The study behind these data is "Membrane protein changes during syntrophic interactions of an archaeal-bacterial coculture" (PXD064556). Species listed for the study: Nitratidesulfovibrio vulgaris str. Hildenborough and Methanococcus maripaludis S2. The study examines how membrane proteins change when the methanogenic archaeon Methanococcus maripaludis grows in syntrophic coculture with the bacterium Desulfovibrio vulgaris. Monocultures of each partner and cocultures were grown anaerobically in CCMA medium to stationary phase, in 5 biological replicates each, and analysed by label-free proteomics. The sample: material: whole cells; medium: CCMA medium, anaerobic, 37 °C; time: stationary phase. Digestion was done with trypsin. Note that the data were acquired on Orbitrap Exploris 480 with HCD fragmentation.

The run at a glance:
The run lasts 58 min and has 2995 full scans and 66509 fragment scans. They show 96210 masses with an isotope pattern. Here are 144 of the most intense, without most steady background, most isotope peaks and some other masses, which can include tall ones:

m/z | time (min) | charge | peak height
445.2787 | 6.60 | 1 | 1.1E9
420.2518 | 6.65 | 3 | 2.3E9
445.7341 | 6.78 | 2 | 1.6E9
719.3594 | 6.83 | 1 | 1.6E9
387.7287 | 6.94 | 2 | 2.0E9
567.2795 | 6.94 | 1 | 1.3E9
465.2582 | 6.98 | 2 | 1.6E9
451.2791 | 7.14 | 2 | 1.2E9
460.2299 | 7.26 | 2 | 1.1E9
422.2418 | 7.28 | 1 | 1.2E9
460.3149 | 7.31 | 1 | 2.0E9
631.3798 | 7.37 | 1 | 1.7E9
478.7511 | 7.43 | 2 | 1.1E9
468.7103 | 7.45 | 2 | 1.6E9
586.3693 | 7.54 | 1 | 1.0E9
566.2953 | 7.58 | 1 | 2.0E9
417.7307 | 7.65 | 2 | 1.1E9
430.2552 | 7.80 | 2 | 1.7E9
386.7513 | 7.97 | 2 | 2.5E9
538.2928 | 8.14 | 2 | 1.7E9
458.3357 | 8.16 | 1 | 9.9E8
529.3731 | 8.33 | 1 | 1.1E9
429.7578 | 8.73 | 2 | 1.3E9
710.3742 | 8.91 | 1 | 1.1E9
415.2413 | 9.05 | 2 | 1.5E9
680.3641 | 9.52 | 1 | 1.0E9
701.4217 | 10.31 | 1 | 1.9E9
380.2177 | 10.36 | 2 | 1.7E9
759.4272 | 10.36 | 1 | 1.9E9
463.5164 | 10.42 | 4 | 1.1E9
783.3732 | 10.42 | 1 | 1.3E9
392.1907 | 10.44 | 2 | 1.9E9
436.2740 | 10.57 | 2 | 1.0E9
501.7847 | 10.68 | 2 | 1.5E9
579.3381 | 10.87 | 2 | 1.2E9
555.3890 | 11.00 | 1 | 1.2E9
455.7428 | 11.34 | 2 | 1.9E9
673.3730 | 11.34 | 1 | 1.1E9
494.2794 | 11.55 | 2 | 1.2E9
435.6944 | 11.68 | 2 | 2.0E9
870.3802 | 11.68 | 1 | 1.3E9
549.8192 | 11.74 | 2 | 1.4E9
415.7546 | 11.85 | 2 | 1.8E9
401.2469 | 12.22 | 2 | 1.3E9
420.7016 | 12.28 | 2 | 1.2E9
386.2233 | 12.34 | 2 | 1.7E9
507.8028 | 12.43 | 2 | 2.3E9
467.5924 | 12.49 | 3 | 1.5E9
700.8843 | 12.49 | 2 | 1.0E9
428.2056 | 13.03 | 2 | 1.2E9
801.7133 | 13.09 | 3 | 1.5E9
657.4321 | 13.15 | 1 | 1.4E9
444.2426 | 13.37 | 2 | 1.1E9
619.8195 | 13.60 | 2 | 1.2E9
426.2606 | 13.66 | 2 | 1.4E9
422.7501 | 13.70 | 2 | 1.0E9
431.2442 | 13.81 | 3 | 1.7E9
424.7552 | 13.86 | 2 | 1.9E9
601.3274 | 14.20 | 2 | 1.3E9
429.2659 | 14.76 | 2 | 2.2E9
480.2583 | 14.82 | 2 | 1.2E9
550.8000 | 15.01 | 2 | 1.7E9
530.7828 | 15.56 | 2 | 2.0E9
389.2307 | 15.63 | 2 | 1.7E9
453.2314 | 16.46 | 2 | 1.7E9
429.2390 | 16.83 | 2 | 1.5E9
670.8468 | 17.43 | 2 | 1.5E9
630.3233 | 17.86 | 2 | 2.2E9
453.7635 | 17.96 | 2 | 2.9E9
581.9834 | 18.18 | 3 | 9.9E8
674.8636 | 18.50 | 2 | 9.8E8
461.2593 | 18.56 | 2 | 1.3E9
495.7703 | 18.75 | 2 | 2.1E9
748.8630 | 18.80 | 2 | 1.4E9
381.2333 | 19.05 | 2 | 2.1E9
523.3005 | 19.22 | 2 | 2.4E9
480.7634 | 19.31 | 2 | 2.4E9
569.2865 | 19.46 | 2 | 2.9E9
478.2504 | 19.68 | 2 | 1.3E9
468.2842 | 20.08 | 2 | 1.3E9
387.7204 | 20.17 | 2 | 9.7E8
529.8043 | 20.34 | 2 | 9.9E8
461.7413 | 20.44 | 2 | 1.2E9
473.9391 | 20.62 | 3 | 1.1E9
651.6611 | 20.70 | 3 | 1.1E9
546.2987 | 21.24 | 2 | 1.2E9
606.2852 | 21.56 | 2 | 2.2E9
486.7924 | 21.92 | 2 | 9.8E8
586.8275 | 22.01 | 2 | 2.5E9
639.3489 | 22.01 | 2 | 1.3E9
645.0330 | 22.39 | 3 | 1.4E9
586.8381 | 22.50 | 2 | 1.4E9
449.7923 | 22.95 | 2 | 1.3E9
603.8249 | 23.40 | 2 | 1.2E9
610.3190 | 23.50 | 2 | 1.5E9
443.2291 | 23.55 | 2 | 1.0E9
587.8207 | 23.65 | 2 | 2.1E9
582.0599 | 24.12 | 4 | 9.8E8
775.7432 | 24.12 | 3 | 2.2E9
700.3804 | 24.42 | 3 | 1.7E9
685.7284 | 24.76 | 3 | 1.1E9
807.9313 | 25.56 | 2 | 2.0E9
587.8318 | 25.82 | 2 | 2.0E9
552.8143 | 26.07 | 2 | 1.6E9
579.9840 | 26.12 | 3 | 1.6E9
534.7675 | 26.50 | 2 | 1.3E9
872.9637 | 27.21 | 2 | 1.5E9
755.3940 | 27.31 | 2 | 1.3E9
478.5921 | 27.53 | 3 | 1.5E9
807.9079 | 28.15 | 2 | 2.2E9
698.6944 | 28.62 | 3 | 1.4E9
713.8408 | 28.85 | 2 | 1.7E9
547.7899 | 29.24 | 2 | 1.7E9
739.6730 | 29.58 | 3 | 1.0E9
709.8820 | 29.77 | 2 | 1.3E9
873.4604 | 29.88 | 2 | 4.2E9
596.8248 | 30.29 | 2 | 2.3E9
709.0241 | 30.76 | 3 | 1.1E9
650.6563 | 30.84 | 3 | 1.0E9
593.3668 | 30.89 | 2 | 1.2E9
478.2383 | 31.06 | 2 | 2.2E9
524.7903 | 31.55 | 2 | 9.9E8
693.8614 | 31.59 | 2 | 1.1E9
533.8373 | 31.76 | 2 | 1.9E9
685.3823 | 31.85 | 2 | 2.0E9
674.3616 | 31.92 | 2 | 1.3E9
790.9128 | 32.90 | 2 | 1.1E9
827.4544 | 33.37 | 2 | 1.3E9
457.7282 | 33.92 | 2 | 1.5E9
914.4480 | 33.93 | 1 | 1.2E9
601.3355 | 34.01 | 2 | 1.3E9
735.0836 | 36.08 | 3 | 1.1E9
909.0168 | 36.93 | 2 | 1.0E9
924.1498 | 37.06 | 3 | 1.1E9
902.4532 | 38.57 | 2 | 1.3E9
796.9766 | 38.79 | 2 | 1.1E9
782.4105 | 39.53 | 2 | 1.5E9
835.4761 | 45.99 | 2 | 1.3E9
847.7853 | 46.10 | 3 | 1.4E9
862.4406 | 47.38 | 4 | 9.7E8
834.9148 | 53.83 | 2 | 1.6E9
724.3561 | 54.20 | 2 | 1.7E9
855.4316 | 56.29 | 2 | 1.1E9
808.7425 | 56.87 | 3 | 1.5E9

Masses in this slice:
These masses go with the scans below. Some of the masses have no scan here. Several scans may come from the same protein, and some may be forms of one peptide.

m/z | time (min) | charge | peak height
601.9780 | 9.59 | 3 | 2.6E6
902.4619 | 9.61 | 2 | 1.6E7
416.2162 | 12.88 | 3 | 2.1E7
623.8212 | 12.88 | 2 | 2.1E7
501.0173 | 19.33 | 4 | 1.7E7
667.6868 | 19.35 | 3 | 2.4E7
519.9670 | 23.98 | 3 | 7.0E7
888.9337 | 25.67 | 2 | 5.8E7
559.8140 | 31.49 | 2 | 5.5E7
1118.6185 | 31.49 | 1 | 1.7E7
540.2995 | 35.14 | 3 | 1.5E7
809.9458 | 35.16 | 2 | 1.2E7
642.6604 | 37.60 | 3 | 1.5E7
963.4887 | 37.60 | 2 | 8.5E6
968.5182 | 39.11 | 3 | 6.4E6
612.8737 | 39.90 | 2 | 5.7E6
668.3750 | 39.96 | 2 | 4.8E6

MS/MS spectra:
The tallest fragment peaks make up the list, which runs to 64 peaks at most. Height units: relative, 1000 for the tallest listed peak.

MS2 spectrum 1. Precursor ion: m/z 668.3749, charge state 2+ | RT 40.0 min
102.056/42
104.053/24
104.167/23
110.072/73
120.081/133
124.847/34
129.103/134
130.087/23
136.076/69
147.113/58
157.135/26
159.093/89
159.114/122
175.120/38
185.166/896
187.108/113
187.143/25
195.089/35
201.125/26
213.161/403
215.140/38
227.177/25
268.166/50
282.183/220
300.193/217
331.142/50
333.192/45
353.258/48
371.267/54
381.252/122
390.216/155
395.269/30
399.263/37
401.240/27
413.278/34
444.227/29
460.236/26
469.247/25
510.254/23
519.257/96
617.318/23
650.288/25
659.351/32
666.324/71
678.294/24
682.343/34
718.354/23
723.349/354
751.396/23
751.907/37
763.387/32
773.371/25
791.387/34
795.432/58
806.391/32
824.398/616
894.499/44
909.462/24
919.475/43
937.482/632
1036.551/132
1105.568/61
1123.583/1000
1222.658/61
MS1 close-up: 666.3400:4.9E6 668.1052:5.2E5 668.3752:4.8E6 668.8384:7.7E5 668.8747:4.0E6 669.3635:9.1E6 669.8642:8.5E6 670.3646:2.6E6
Peak assignments:
y1 +K: 147.11
y2 +W: 333.19
y3 +G: 390.22
y4 +E: 519.26
y5 +F: 666.32
y6 +G: 723.35
y7 +T: 824.40
y8 +L: 937.48
y8++: 469.25
y9 +V: 1036.55
y10 +S: 1123.58
y11 +V: 1222.66
b2 +LV: 213.16
b3 +S: 300.19
b4 +V: 399.26
y1-H2O: 129.10
y1-NH3: 130.09
y7-H2O: 806.39
y8-H2O: 919.48
y8-H2O++: 460.24
y10-H2O: 1105.57
b3-H2O: 282.18
b4-H2O: 381.25
a2: 185.17
a4: 371.27
int VS-CO: 159.11
int VS: 187.11
int LT-CO: 187.14
int LT: 215.14
int SVLT: 401.24
Imm-E: 102.06
Imm-F: 120.08
Imm-W: 159.09
Call: LVSVLTGFEGWK
Reliability: 0.99
Protein: Methyl-accepting chemotaxis protein (DVU_1857, Q72AY3, Nitratidesulfovibrio vulgaris)
Probable second peptide in the scan: SGWLVIGSLDYK/2 at m/z 669.36, with b3 331.14, b4 444.23, y6 682.34, y7 795.43, y8 894.50

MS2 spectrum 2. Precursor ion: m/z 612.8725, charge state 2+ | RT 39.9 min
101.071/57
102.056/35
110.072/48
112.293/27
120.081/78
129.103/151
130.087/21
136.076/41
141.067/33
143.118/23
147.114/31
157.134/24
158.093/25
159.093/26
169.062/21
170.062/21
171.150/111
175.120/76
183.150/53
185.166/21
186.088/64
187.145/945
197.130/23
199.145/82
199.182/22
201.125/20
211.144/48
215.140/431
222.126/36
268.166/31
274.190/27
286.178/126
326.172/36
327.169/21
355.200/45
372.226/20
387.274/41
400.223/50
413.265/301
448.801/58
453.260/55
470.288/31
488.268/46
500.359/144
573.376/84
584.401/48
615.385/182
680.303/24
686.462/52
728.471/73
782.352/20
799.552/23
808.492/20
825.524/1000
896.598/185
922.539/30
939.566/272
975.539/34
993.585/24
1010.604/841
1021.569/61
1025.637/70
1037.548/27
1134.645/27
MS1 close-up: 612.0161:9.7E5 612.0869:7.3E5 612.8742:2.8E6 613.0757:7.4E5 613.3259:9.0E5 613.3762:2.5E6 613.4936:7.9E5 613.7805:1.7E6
Peak assignments:
y1 +R: 175.12
y2 +V: 274.19
y3 +L: 387.27
y4 +L: 500.36
y5 +D: 615.39
y6 +I: 728.47
y7 +P: 825.52
y7++: 413.27
y8 +N: 939.57
y8++: 470.29
y9 +A: 1010.60
b2 +TI: 215.14
b3 +A: 286.18
b4 +N: 400.22
y1-NH3: 158.09
y7-NH3: 808.49
y8-NH3: 922.54
y9-NH3: 993.59
b2-H2O: 197.13
b3-H2O: 268.17
a2: 187.15
a4: 372.23
int PI-CO: 183.15
int AN: 186.09
int PI: 211.14
int PID: 326.17
Call: TIANPIDLLVR
Reliability: 0.99
Protein: Methyl-accepting chemotaxis protein (DVU_1857, Q72AY3, Nitratidesulfovibrio vulgaris)
Probable second peptide in the scan: VVEPLITLALR/2 at m/z 612.39, with b2 199.15, y5 573.38, y6 686.46, y8 896.60, y9 1025.64

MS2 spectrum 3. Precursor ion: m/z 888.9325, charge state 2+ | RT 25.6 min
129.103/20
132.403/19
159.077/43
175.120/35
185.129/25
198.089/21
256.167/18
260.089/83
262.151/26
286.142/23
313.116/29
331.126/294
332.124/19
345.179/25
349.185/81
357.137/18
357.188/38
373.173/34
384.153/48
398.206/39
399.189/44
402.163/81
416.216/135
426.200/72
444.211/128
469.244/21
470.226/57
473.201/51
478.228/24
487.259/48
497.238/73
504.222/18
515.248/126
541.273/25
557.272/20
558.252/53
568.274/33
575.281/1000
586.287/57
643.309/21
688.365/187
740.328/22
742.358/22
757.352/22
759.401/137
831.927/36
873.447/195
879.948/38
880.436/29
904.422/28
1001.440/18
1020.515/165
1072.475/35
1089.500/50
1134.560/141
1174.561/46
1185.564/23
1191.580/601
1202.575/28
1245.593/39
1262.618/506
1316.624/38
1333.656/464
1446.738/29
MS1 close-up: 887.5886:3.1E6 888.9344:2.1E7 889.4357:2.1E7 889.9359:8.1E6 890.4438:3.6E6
Peak assignments:
y1 +R: 175.12
y2 +S: 262.15
y3 +S: 349.19
y4 +E: 478.23
y5 +P: 575.28
y6 +L: 688.37
y7 +A: 759.40
y8 +N: 873.45
y9 +F: 1020.52
y10 +N: 1134.56
y11 +G: 1191.58
y12 +A: 1262.62
y13 +A: 1333.66
y14 +I: 1446.74
b2 +AS: 159.08
b4 +GD: 331.13
b5 +I: 444.21
b6 +A: 515.25
b7 +A: 586.29
b8 +G: 643.31
b9 +N: 757.35
b10 +F: 904.42
b12 +NA: 1089.50
b13 +L: 1202.58
y5-H2O: 557.27
y5-NH3: 558.25
y11-NH3: 1174.56
y12-NH3: 1245.59
y13-NH3: 1316.62
b3-H2O: 198.09
b4-H2O: 313.12
b5-H2O: 426.20
b6-H2O: 497.24
b7-H2O: 568.27
b9-NH3: 740.33
b11-NH3: 1001.44
b12-NH3: 1072.48
b13-NH3: 1185.56
a5: 416.22
int IA: 185.13
int IAA: 256.17
int SGD: 260.09
int GDI: 286.14
int SGDI: 373.17
Call: ASGDIAAGNFNALPESSR
Reliability: 0.99
Protein: Methyl-accepting chemotaxis protein (DVU_1857, Q72AY3, Nitratidesulfovibrio vulgaris)

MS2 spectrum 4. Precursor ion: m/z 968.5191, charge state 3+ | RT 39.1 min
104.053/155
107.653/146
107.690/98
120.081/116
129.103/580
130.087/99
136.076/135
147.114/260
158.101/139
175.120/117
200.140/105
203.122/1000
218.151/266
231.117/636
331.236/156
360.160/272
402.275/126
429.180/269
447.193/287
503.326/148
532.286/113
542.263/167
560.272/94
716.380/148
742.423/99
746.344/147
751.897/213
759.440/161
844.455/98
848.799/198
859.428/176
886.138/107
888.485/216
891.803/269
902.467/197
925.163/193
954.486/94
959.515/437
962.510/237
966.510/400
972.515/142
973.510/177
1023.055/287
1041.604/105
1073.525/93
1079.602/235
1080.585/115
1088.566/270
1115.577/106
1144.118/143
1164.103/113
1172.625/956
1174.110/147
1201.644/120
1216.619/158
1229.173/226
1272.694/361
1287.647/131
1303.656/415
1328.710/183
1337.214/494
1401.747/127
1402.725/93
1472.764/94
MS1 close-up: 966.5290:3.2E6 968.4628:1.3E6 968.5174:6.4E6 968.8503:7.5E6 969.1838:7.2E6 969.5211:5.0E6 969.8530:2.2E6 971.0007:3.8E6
Peak assignments:
y1 +K: 147.11
y2 +A: 218.15
y3 +L: 331.24
y4 +A: 402.28
y5 +T: 503.33
y7 +QQ: 759.44
y8 +E: 888.49
y9 +A: 959.52
y10 +E: 1088.57
y11 +Q: 1216.62
y12 +S: 1303.66
y13++ +K: 716.38
y14++ +A: 751.90
y17++ +TAE: 902.47
y18++ +K: 966.51
y19++ +I: 1023.06
y20++ +L: 1079.60
y21++ +E: 1144.12
y22++ +G: 1172.63
y23++ +L: 1229.17
y24+++ +S: 848.80
y25++ +E: 1337.21
y25+++: 891.80
b2 +MV: 231.12
b3 +E: 360.16
b4 +S: 447.19
b5 +L: 560.27
b7 +GE: 746.34
b8 +L: 859.43
b9 +I: 972.52
b11 +KT: 1201.64
b12 +A: 1272.69
b13 +E: 1401.75
b14 +A: 1472.76
b16++ +KS: 844.46
y1-H2O: 129.10
y1-NH3: 130.09
y2-H2O: 200.14
y22-NH3++: 1164.10
b4-H2O: 429.18
b5-H2O: 542.26
a2: 203.12
a5: 532.29
p-H2O+++: 962.51
Imm-M: 104.05
Call: MVESLGELIKTAEAKSQEAEQQTALAK
Reliability: 0.90
Protein: Methyl-accepting chemotaxis protein (DVU_1857, Q72AY3, Nitratidesulfovibrio vulgaris)

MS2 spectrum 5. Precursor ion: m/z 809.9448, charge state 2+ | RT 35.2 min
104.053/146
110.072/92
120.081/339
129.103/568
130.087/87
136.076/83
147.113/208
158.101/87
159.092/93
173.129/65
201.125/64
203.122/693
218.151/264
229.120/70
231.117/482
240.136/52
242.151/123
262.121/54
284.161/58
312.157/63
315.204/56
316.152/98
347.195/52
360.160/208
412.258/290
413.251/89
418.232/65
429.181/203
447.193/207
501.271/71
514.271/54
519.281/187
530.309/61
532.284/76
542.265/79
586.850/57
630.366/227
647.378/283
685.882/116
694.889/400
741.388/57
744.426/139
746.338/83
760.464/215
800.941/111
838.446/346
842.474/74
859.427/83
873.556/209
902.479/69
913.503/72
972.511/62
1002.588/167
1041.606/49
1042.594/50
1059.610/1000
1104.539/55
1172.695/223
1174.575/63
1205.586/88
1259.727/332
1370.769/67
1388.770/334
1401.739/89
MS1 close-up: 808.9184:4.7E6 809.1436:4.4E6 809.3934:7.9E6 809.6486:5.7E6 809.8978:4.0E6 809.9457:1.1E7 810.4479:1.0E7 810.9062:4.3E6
Relative to scan 4, the neutral mass is about 1284.66 Da lighter. The peaks in common include scan 4's b3, b4, b7, b8, b9, b13, y1 and y2. Shifted by that mass, divided by the ion's charge: scan 4's y23++ to 586.85 (y11++ here), y25++ to 694.89 (y13++ here).
Peak assignments:
y1 +K: 147.11
y2 +A: 218.15
y3 +E: 347.20
y4 +A: 418.23
y5 +T: 519.28
y6 +K: 647.38
y7 +I: 760.46
y9 +EL: 1002.59
y10 +G: 1059.61
y10++: 530.31
y11 +L: 1172.70
y11++: 586.85
y12 +S: 1259.73
y12++: 630.37
y13 +E: 1388.77
y13++: 694.89
y14++ +V: 744.43
b2 +MV: 231.12
b3 +E: 360.16
b4 +S: 447.19
b7 +LGE: 746.34
b8 +L: 859.43
b9 +I: 972.51
b13: 1401.74
y1-H2O: 129.10
y1-NH3: 130.09
y2-NH3: 201.13
y5-H2O: 501.27
y10-H2O: 1041.61
y13-H2O: 1370.77
y13-H2O++: 685.88
b4-H2O: 429.18
b5-H2O: 542.27
a2: 203.12
p-H2O++: 800.94
int VE: 229.12
int VES: 316.15
Imm-M: 104.05
Call: MVESLGELIKTAEAK
Reliability: 0.99
Protein: Methyl-accepting chemotaxis protein (DVU_1857, Q72AY3, Nitratidesulfovibrio vulgaris)

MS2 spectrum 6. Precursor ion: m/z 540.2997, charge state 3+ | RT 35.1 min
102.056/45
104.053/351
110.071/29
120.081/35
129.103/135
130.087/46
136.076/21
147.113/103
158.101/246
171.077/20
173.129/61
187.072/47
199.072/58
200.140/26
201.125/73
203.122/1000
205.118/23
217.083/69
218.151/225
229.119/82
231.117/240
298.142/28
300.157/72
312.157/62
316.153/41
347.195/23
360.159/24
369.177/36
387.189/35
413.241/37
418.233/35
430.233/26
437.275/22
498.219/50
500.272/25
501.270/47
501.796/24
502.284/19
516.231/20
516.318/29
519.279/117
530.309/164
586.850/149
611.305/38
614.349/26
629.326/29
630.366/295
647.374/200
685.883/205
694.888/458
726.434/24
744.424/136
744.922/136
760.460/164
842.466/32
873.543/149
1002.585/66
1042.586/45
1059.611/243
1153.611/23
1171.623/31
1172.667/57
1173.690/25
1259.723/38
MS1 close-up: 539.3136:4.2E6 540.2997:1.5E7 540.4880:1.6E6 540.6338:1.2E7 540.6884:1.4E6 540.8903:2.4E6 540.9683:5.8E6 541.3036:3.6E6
The same neutral mass as scan 5, at another charge and at about the same time. Recurring here: that scan's y9, y10, y10++, y11++, y12, y12++, y13++ and y14++.
Peak assignments:
y1 +K: 147.11
y2 +A: 218.15
y3 +E: 347.20
y4 +A: 418.23
y5 +T: 519.28
y6 +K: 647.37
y7 +I: 760.46
y8 +L: 873.54
y8++: 437.28
y9 +E: 1002.59
y9++: 501.80
y10 +G: 1059.61
y10++: 530.31
y11++ +L: 586.85
y12 +S: 1259.72
y12++: 630.37
y13++ +E: 694.89
y14++ +V: 744.42
b2 +MV: 231.12
b3 +E: 360.16
y1-H2O: 129.10
y1-NH3: 130.09
y2-H2O: 200.14
y2-NH3: 201.13
y5-H2O: 501.27
y10-NH3: 1042.59
y13-H2O++: 685.88
a2: 203.12
int GE: 187.07
int ES-H2O: 199.07
int ES: 217.08
int VE: 229.12
int VES-H2O: 298.14
int LGE: 300.16
int VES: 316.15
int ESLG: 387.19
int LGEL: 413.24
int KTAE: 430.23
Imm-E: 102.06
Imm-M: 104.05
y14++ M+1: 744.92
Call: MVESLGELIKTAEAK
Reliability: 0.99
Protein: Methyl-accepting chemotaxis protein (DVU_1857, Q72AY3, Nitratidesulfovibrio vulgaris)

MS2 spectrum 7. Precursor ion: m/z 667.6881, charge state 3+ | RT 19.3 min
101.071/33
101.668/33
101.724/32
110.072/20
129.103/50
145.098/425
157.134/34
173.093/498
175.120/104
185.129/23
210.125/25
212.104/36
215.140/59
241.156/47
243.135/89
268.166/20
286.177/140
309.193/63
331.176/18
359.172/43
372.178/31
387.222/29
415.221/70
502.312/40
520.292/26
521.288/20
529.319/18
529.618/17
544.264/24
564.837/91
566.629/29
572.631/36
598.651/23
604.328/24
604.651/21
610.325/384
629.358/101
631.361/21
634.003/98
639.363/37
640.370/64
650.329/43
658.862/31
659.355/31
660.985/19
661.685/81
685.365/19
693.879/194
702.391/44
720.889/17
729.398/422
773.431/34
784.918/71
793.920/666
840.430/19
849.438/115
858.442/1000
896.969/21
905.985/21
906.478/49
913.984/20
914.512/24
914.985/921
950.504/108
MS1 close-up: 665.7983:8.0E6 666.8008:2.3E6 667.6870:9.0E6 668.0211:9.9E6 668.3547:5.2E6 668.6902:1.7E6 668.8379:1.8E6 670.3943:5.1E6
Peak assignments:
y1 +R: 175.12
y4 +QAK: 502.31
y5 +E: 631.36
y6 +A: 702.39
y7 +A: 773.43
y7++: 387.22
y9++ +RK: 529.32
y10++ +A: 564.84
y11++ +E: 629.36
y12++ +E: 693.88
y13++ +A: 729.40
y14++ +E: 793.92
y15++ +E: 858.44
y15+++: 572.63
y16++ +L: 914.99
y16+++: 610.33
y17++ +A: 950.50
y17+++: 634.00
b2 +TA: 173.09
b3 +L: 286.18
b4 +E: 415.22
b5 +E: 544.26
b12++: 650.33
y6-NH3: 685.37
y13-NH3++: 720.89
y14-H2O++: 784.92
y15-H2O++: 849.44
y16-H2O++: 905.99
y16-NH3++: 906.48
b3-H2O: 268.17
a2: 145.10
p-H2O+++: 661.69
int AL-CO: 157.13
int AL: 185.13
int LE-CO: 215.14
int LE: 243.14
int LEE: 372.18
Imm-Q: 101.07
Call: TALEEAEEARKAAEQAKR
Reliability: 0.99
Protein: Methyl-accepting chemotaxis protein (DVU_1857, Q72AY3, Nitratidesulfovibrio vulgaris)

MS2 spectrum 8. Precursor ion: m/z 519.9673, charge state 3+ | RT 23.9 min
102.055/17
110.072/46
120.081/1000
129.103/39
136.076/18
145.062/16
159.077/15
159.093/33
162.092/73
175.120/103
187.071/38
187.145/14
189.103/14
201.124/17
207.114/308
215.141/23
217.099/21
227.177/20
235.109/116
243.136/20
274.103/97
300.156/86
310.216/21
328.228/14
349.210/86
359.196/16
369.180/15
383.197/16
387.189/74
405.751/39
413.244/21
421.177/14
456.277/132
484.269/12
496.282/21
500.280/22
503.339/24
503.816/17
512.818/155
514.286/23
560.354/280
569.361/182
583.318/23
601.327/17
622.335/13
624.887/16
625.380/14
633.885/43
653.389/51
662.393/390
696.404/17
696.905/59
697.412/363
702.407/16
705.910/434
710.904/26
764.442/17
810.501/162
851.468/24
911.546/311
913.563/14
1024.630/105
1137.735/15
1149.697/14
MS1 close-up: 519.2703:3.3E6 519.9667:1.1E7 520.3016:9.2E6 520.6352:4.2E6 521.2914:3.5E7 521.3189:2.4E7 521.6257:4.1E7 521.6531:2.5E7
Peak assignments:
y1 +R: 175.12
y5: 560.35
y6 +H: 697.41
y6++: 349.21
y7 +L: 810.50
y7++: 405.75
y8 +T: 911.55
y8++: 456.28
y9 +L: 1024.63
y9++: 512.82
y10++ +L: 569.36
y11++ +E: 633.89
y12++ +G: 662.39
y13++ +S: 705.91
b2 +FS: 235.11
b4 +GE: 421.18
y9-H2O++: 503.82
y12-H2O++: 653.39
y13-H2O++: 696.91
b2-H2O: 217.10
a2: 207.11
p-NH3+++: 514.29
int SG: 145.06
int GE-CO: 159.08
int GE: 187.07
int LT-CO: 187.15
int SL: 201.12
int LT: 215.14
int LL: 227.18
int EL: 243.14
int SGE: 274.10
int GEL: 300.16
int SGEL: 387.19
int GELL: 413.24
Imm-E: 102.06
Imm-H: 110.07
Imm-F: 120.08
Call: FSGELLTLHGSLKR
Reliability: 0.99
Protein: Methyl-accepting chemotaxis protein (DVU_1857, Q72AY3, Nitratidesulfovibrio vulgaris)

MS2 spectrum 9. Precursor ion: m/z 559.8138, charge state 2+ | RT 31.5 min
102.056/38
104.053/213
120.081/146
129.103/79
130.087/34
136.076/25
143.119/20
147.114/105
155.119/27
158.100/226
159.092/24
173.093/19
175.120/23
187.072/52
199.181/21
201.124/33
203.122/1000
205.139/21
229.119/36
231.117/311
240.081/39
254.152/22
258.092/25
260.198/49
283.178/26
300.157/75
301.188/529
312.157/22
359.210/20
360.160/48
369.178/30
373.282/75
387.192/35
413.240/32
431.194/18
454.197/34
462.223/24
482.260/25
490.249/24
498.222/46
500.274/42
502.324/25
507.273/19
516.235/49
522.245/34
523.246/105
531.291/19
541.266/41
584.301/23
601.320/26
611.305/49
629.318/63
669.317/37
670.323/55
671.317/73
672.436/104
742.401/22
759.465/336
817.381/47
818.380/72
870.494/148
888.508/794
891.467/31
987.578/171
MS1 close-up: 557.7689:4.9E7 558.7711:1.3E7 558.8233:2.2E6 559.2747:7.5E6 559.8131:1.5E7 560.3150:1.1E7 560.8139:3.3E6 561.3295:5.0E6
Compared with scan 5, this peptide measures about 500.26 Da lighter. Shared peaks include scan 5's b2, b3 and y1. Moved by the same mass: that scan's y7 to 260.20 (y2 here), y9 to 502.32 (y4 here), y11 to 672.44 (y6 here), y12 to 759.47 (y7 here), y13 to 888.51 (y8 here).
Peak assignments:
y1 +K: 147.11
y2 +I: 260.20
y3 +L: 373.28
y4 +E: 502.32
y6 +LG: 672.44
y7 +S: 759.47
y8 +E: 888.51
y9 +V: 987.58
b2 +MV: 231.12
b3 +E: 360.16
y1-H2O: 129.10
y1-NH3: 130.09
y8-H2O: 870.49
a2: 203.12
int GE: 187.07
int SL: 201.12
int VE: 229.12
int LGE: 300.16
int ESLG: 387.19
int LGEL: 413.24
Imm-E: 102.06
Imm-M: 104.05
Call: MVESLGELIK
Reliability: 0.99
Protein: Methyl-accepting chemotaxis protein (DVU_1857, Q72AY3, Nitratidesulfovibrio vulgaris)

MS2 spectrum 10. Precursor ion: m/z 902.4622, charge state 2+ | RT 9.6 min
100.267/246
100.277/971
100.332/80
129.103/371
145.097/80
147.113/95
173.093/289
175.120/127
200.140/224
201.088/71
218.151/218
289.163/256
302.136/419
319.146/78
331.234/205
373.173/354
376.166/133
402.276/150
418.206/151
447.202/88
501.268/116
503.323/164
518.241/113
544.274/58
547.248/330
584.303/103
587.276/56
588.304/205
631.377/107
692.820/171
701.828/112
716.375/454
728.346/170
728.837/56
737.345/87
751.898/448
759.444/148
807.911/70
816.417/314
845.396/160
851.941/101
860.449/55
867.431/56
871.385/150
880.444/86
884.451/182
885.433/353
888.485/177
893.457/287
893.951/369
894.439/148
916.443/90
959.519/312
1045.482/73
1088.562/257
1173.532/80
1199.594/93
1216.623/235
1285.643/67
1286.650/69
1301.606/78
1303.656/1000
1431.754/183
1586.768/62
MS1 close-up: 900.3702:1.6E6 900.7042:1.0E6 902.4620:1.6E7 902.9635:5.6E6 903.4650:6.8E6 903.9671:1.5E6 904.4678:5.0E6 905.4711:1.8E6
Compared with scan 4, the neutral mass is about 1099.63 Da lighter. The peaks in common include that scan's y7, y8, y9, y10, y11, y12, y13++ and y14++.
Peak assignments:
y1 +K: 147.11
y2 +A: 218.15
y3 +L: 331.23
y4 +A: 402.28
y5 +T: 503.32
y6 +Q: 631.38
y7 +Q: 759.44
y8 +E: 888.49
y9 +A: 959.52
y10 +E: 1088.56
y11 +Q: 1216.62
y12 +S: 1303.66
y13 +K: 1431.75
y13++: 716.38
y14++ +A: 751.90
y15++ +E: 816.42
y16++ +A: 851.94
b2 +TA: 173.09
b3 +E: 302.14
b4 +A: 373.17
b5 +K: 501.27
b6 +S: 588.30
b8 +QE: 845.40
b9 +A: 916.44
b10 +E: 1045.48
b11 +Q: 1173.53
b11++: 587.28
b12 +Q: 1301.61
b13++ +T: 701.83
b14++ +A: 737.35
b15 +L: 1586.77
y1-H2O: 129.10
y2-H2O: 200.14
y11-NH3: 1199.59
y12-H2O: 1285.64
y15-NH3++: 807.91
b13-H2O++: 692.82
b14-H2O++: 728.35
b14-NH3++: 728.84
a2: 145.10
p-H2O++: 893.46
p-NH3++: 893.95
int AE: 201.09
y12-H2O M+1: 1286.65
Call: TAEAKSQEAEQQTALAK
Reliability: 0.99
Protein: Methyl-accepting chemotaxis protein (DVU_1857, Q72AY3, Nitratidesulfovibrio vulgaris)

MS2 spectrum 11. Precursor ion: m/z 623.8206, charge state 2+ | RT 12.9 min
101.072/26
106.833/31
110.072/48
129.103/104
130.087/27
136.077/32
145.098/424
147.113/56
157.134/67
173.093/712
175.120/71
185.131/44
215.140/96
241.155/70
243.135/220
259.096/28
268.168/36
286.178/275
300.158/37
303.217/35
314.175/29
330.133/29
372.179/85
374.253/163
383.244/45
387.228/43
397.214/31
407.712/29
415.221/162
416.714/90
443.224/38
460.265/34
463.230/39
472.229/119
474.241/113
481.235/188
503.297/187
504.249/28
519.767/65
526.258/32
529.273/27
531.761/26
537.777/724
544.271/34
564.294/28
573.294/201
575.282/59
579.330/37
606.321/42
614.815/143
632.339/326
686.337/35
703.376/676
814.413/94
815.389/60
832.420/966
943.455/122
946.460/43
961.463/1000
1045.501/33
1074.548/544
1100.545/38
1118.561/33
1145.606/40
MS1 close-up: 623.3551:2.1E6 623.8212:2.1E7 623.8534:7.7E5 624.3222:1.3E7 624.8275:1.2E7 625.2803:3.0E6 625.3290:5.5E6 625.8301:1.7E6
Against scan 7, this peptide measures about 754.42 Da lighter. Shared peaks include that scan's b2, b3 and b4. Shifted by that mass, divided by the ion's charge: that scan's y14++ to 416.71 (y7++ here), y15++ to 481.24 (y8++ here), y16++ to 537.78 (y9++ here), y17++ to 573.29 (y10++ here).
Peak assignments:
y1 +K: 147.11
y2 +R: 303.22
y3 +A: 374.25
y4 +E: 503.30
y5 +E: 632.34
y6 +A: 703.38
y7 +E: 832.42
y7++: 416.71
y8 +E: 961.46
y8++: 481.24
y9 +L: 1074.55
y9++: 537.78
y10++ +A: 573.29
b2 +TA: 173.09
b3 +L: 286.18
b4 +E: 415.22
y1-H2O: 129.10
y1-NH3: 130.09
y7-H2O: 814.41
y7-NH3: 815.39
y7-H2O++: 407.71
y8-H2O: 943.46
y8-H2O++: 472.23
y10-H2O++: 564.29
b3-H2O: 268.17
b4-H2O: 397.21
b5-H2O: 526.26
a2: 145.10
a4: 387.23
p-H2O++: 614.82
int AL-CO: 157.13
int AL: 185.13
int LE-CO: 215.14
int LE: 243.14
int EE: 259.10
int ALE: 314.18
int EEA: 330.13
int LEE: 372.18
Call: TALEEAEEARK
Reliability: 0.99
Protein: Methyl-accepting chemotaxis protein (DVU_1857, Q72AY3, Nitratidesulfovibrio vulgaris)

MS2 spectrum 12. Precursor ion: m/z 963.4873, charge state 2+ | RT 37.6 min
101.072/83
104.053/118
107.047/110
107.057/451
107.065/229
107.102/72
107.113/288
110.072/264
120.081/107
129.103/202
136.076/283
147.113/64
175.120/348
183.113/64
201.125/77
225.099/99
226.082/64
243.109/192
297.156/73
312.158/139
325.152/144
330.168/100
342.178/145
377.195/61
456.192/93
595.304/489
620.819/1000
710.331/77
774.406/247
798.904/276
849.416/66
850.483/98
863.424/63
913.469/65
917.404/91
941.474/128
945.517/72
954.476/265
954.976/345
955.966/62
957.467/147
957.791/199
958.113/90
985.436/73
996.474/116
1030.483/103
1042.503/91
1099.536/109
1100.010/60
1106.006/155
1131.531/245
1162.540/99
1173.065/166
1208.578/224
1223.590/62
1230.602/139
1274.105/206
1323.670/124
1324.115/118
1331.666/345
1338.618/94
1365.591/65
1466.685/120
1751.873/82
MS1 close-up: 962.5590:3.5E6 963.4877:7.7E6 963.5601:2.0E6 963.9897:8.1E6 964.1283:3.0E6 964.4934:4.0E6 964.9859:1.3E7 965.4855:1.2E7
Peak assignments:
y1 +R: 175.12
y3 +AM: 377.20
y5 +AF: 595.30
y6 +D: 710.33
y10++: 620.82
y13++ +IQD: 798.90
y14++ +E: 863.42
b2 +VT: 201.13
b3 +E: 330.17
b8: 913.47
b11 +FRD: 1331.67
y7-NH3: 849.42
y8-NH3: 996.47
y10-NH3: 1223.59
y11-NH3: 1338.62
y12-NH3: 1466.69
b2-H2O: 183.11
b3-H2O: 312.16
p-H2O++: 954.48
p-NH3++: 954.98
Imm-Q: 101.07
Imm-M: 104.05
Imm-F: 120.08
Call: VTEIQDNLFRDAFAMR
Reliability: 0.99
Protein: Methyl-accepting chemotaxis protein (DVU_1857, Q72AY3, Nitratidesulfovibrio vulgaris)

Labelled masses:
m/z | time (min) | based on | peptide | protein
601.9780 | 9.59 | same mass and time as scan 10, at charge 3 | TAEAKSQEAEQQTALAK | Methyl-accepting chemotaxis protein (Q72AY3)
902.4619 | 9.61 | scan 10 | TAEAKSQEAEQQTALAK | Methyl-accepting chemotaxis protein (Q72AY3)
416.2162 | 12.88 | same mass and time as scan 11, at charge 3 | TALEEAEEARK | Methyl-accepting chemotaxis protein (Q72AY3)
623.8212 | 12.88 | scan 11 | TALEEAEEARK | Methyl-accepting chemotaxis protein (Q72AY3)
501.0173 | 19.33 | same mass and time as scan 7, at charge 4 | TALEEAEEARKAAEQAKR | Methyl-accepting chemotaxis protein (Q72AY3)
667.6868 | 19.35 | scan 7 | TALEEAEEARKAAEQAKR | Methyl-accepting chemotaxis protein (Q72AY3)
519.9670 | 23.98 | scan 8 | FSGELLTLHGSLKR | Methyl-accepting chemotaxis protein (Q72AY3)
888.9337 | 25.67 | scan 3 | ASGDIAAGNFNALPESSR | Methyl-accepting chemotaxis protein (Q72AY3)
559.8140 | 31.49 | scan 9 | MVESLGELIK | Methyl-accepting chemotaxis protein (Q72AY3)
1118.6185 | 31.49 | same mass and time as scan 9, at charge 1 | MVESLGELIK | Methyl-accepting chemotaxis protein (Q72AY3)
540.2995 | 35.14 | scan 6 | MVESLGELIKTAEAK | Methyl-accepting chemotaxis protein (Q72AY3)
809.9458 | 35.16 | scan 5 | MVESLGELIKTAEAK | Methyl-accepting chemotaxis protein (Q72AY3)
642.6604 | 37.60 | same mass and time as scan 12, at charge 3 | VTEIQDNLFRDAFAMR | Methyl-accepting chemotaxis protein (Q72AY3)
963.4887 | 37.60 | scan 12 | VTEIQDNLFRDAFAMR | Methyl-accepting chemotaxis protein (Q72AY3)
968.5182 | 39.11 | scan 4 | MVESLGELIKTAEAKSQEAEQQTALAK | Methyl-accepting chemotaxis protein (Q72AY3)
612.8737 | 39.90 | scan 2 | TIANPIDLLVR | Methyl-accepting chemotaxis protein (Q72AY3)
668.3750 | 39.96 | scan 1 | LVSVLTGFEGWK | Methyl-accepting chemotaxis protein (Q72AY3)

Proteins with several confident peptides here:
- Scans 1, 2, 3, 4, 5, 6, 7, 8, 9, 10, 11 and 12: 11 peptides of Methyl-accepting chemotaxis protein (DVU_1857, Q72AY3, Nitratidesulfovibrio vulgaris). These scans cover residues 238-253, 267-278 and 320-407 of its 695 residues.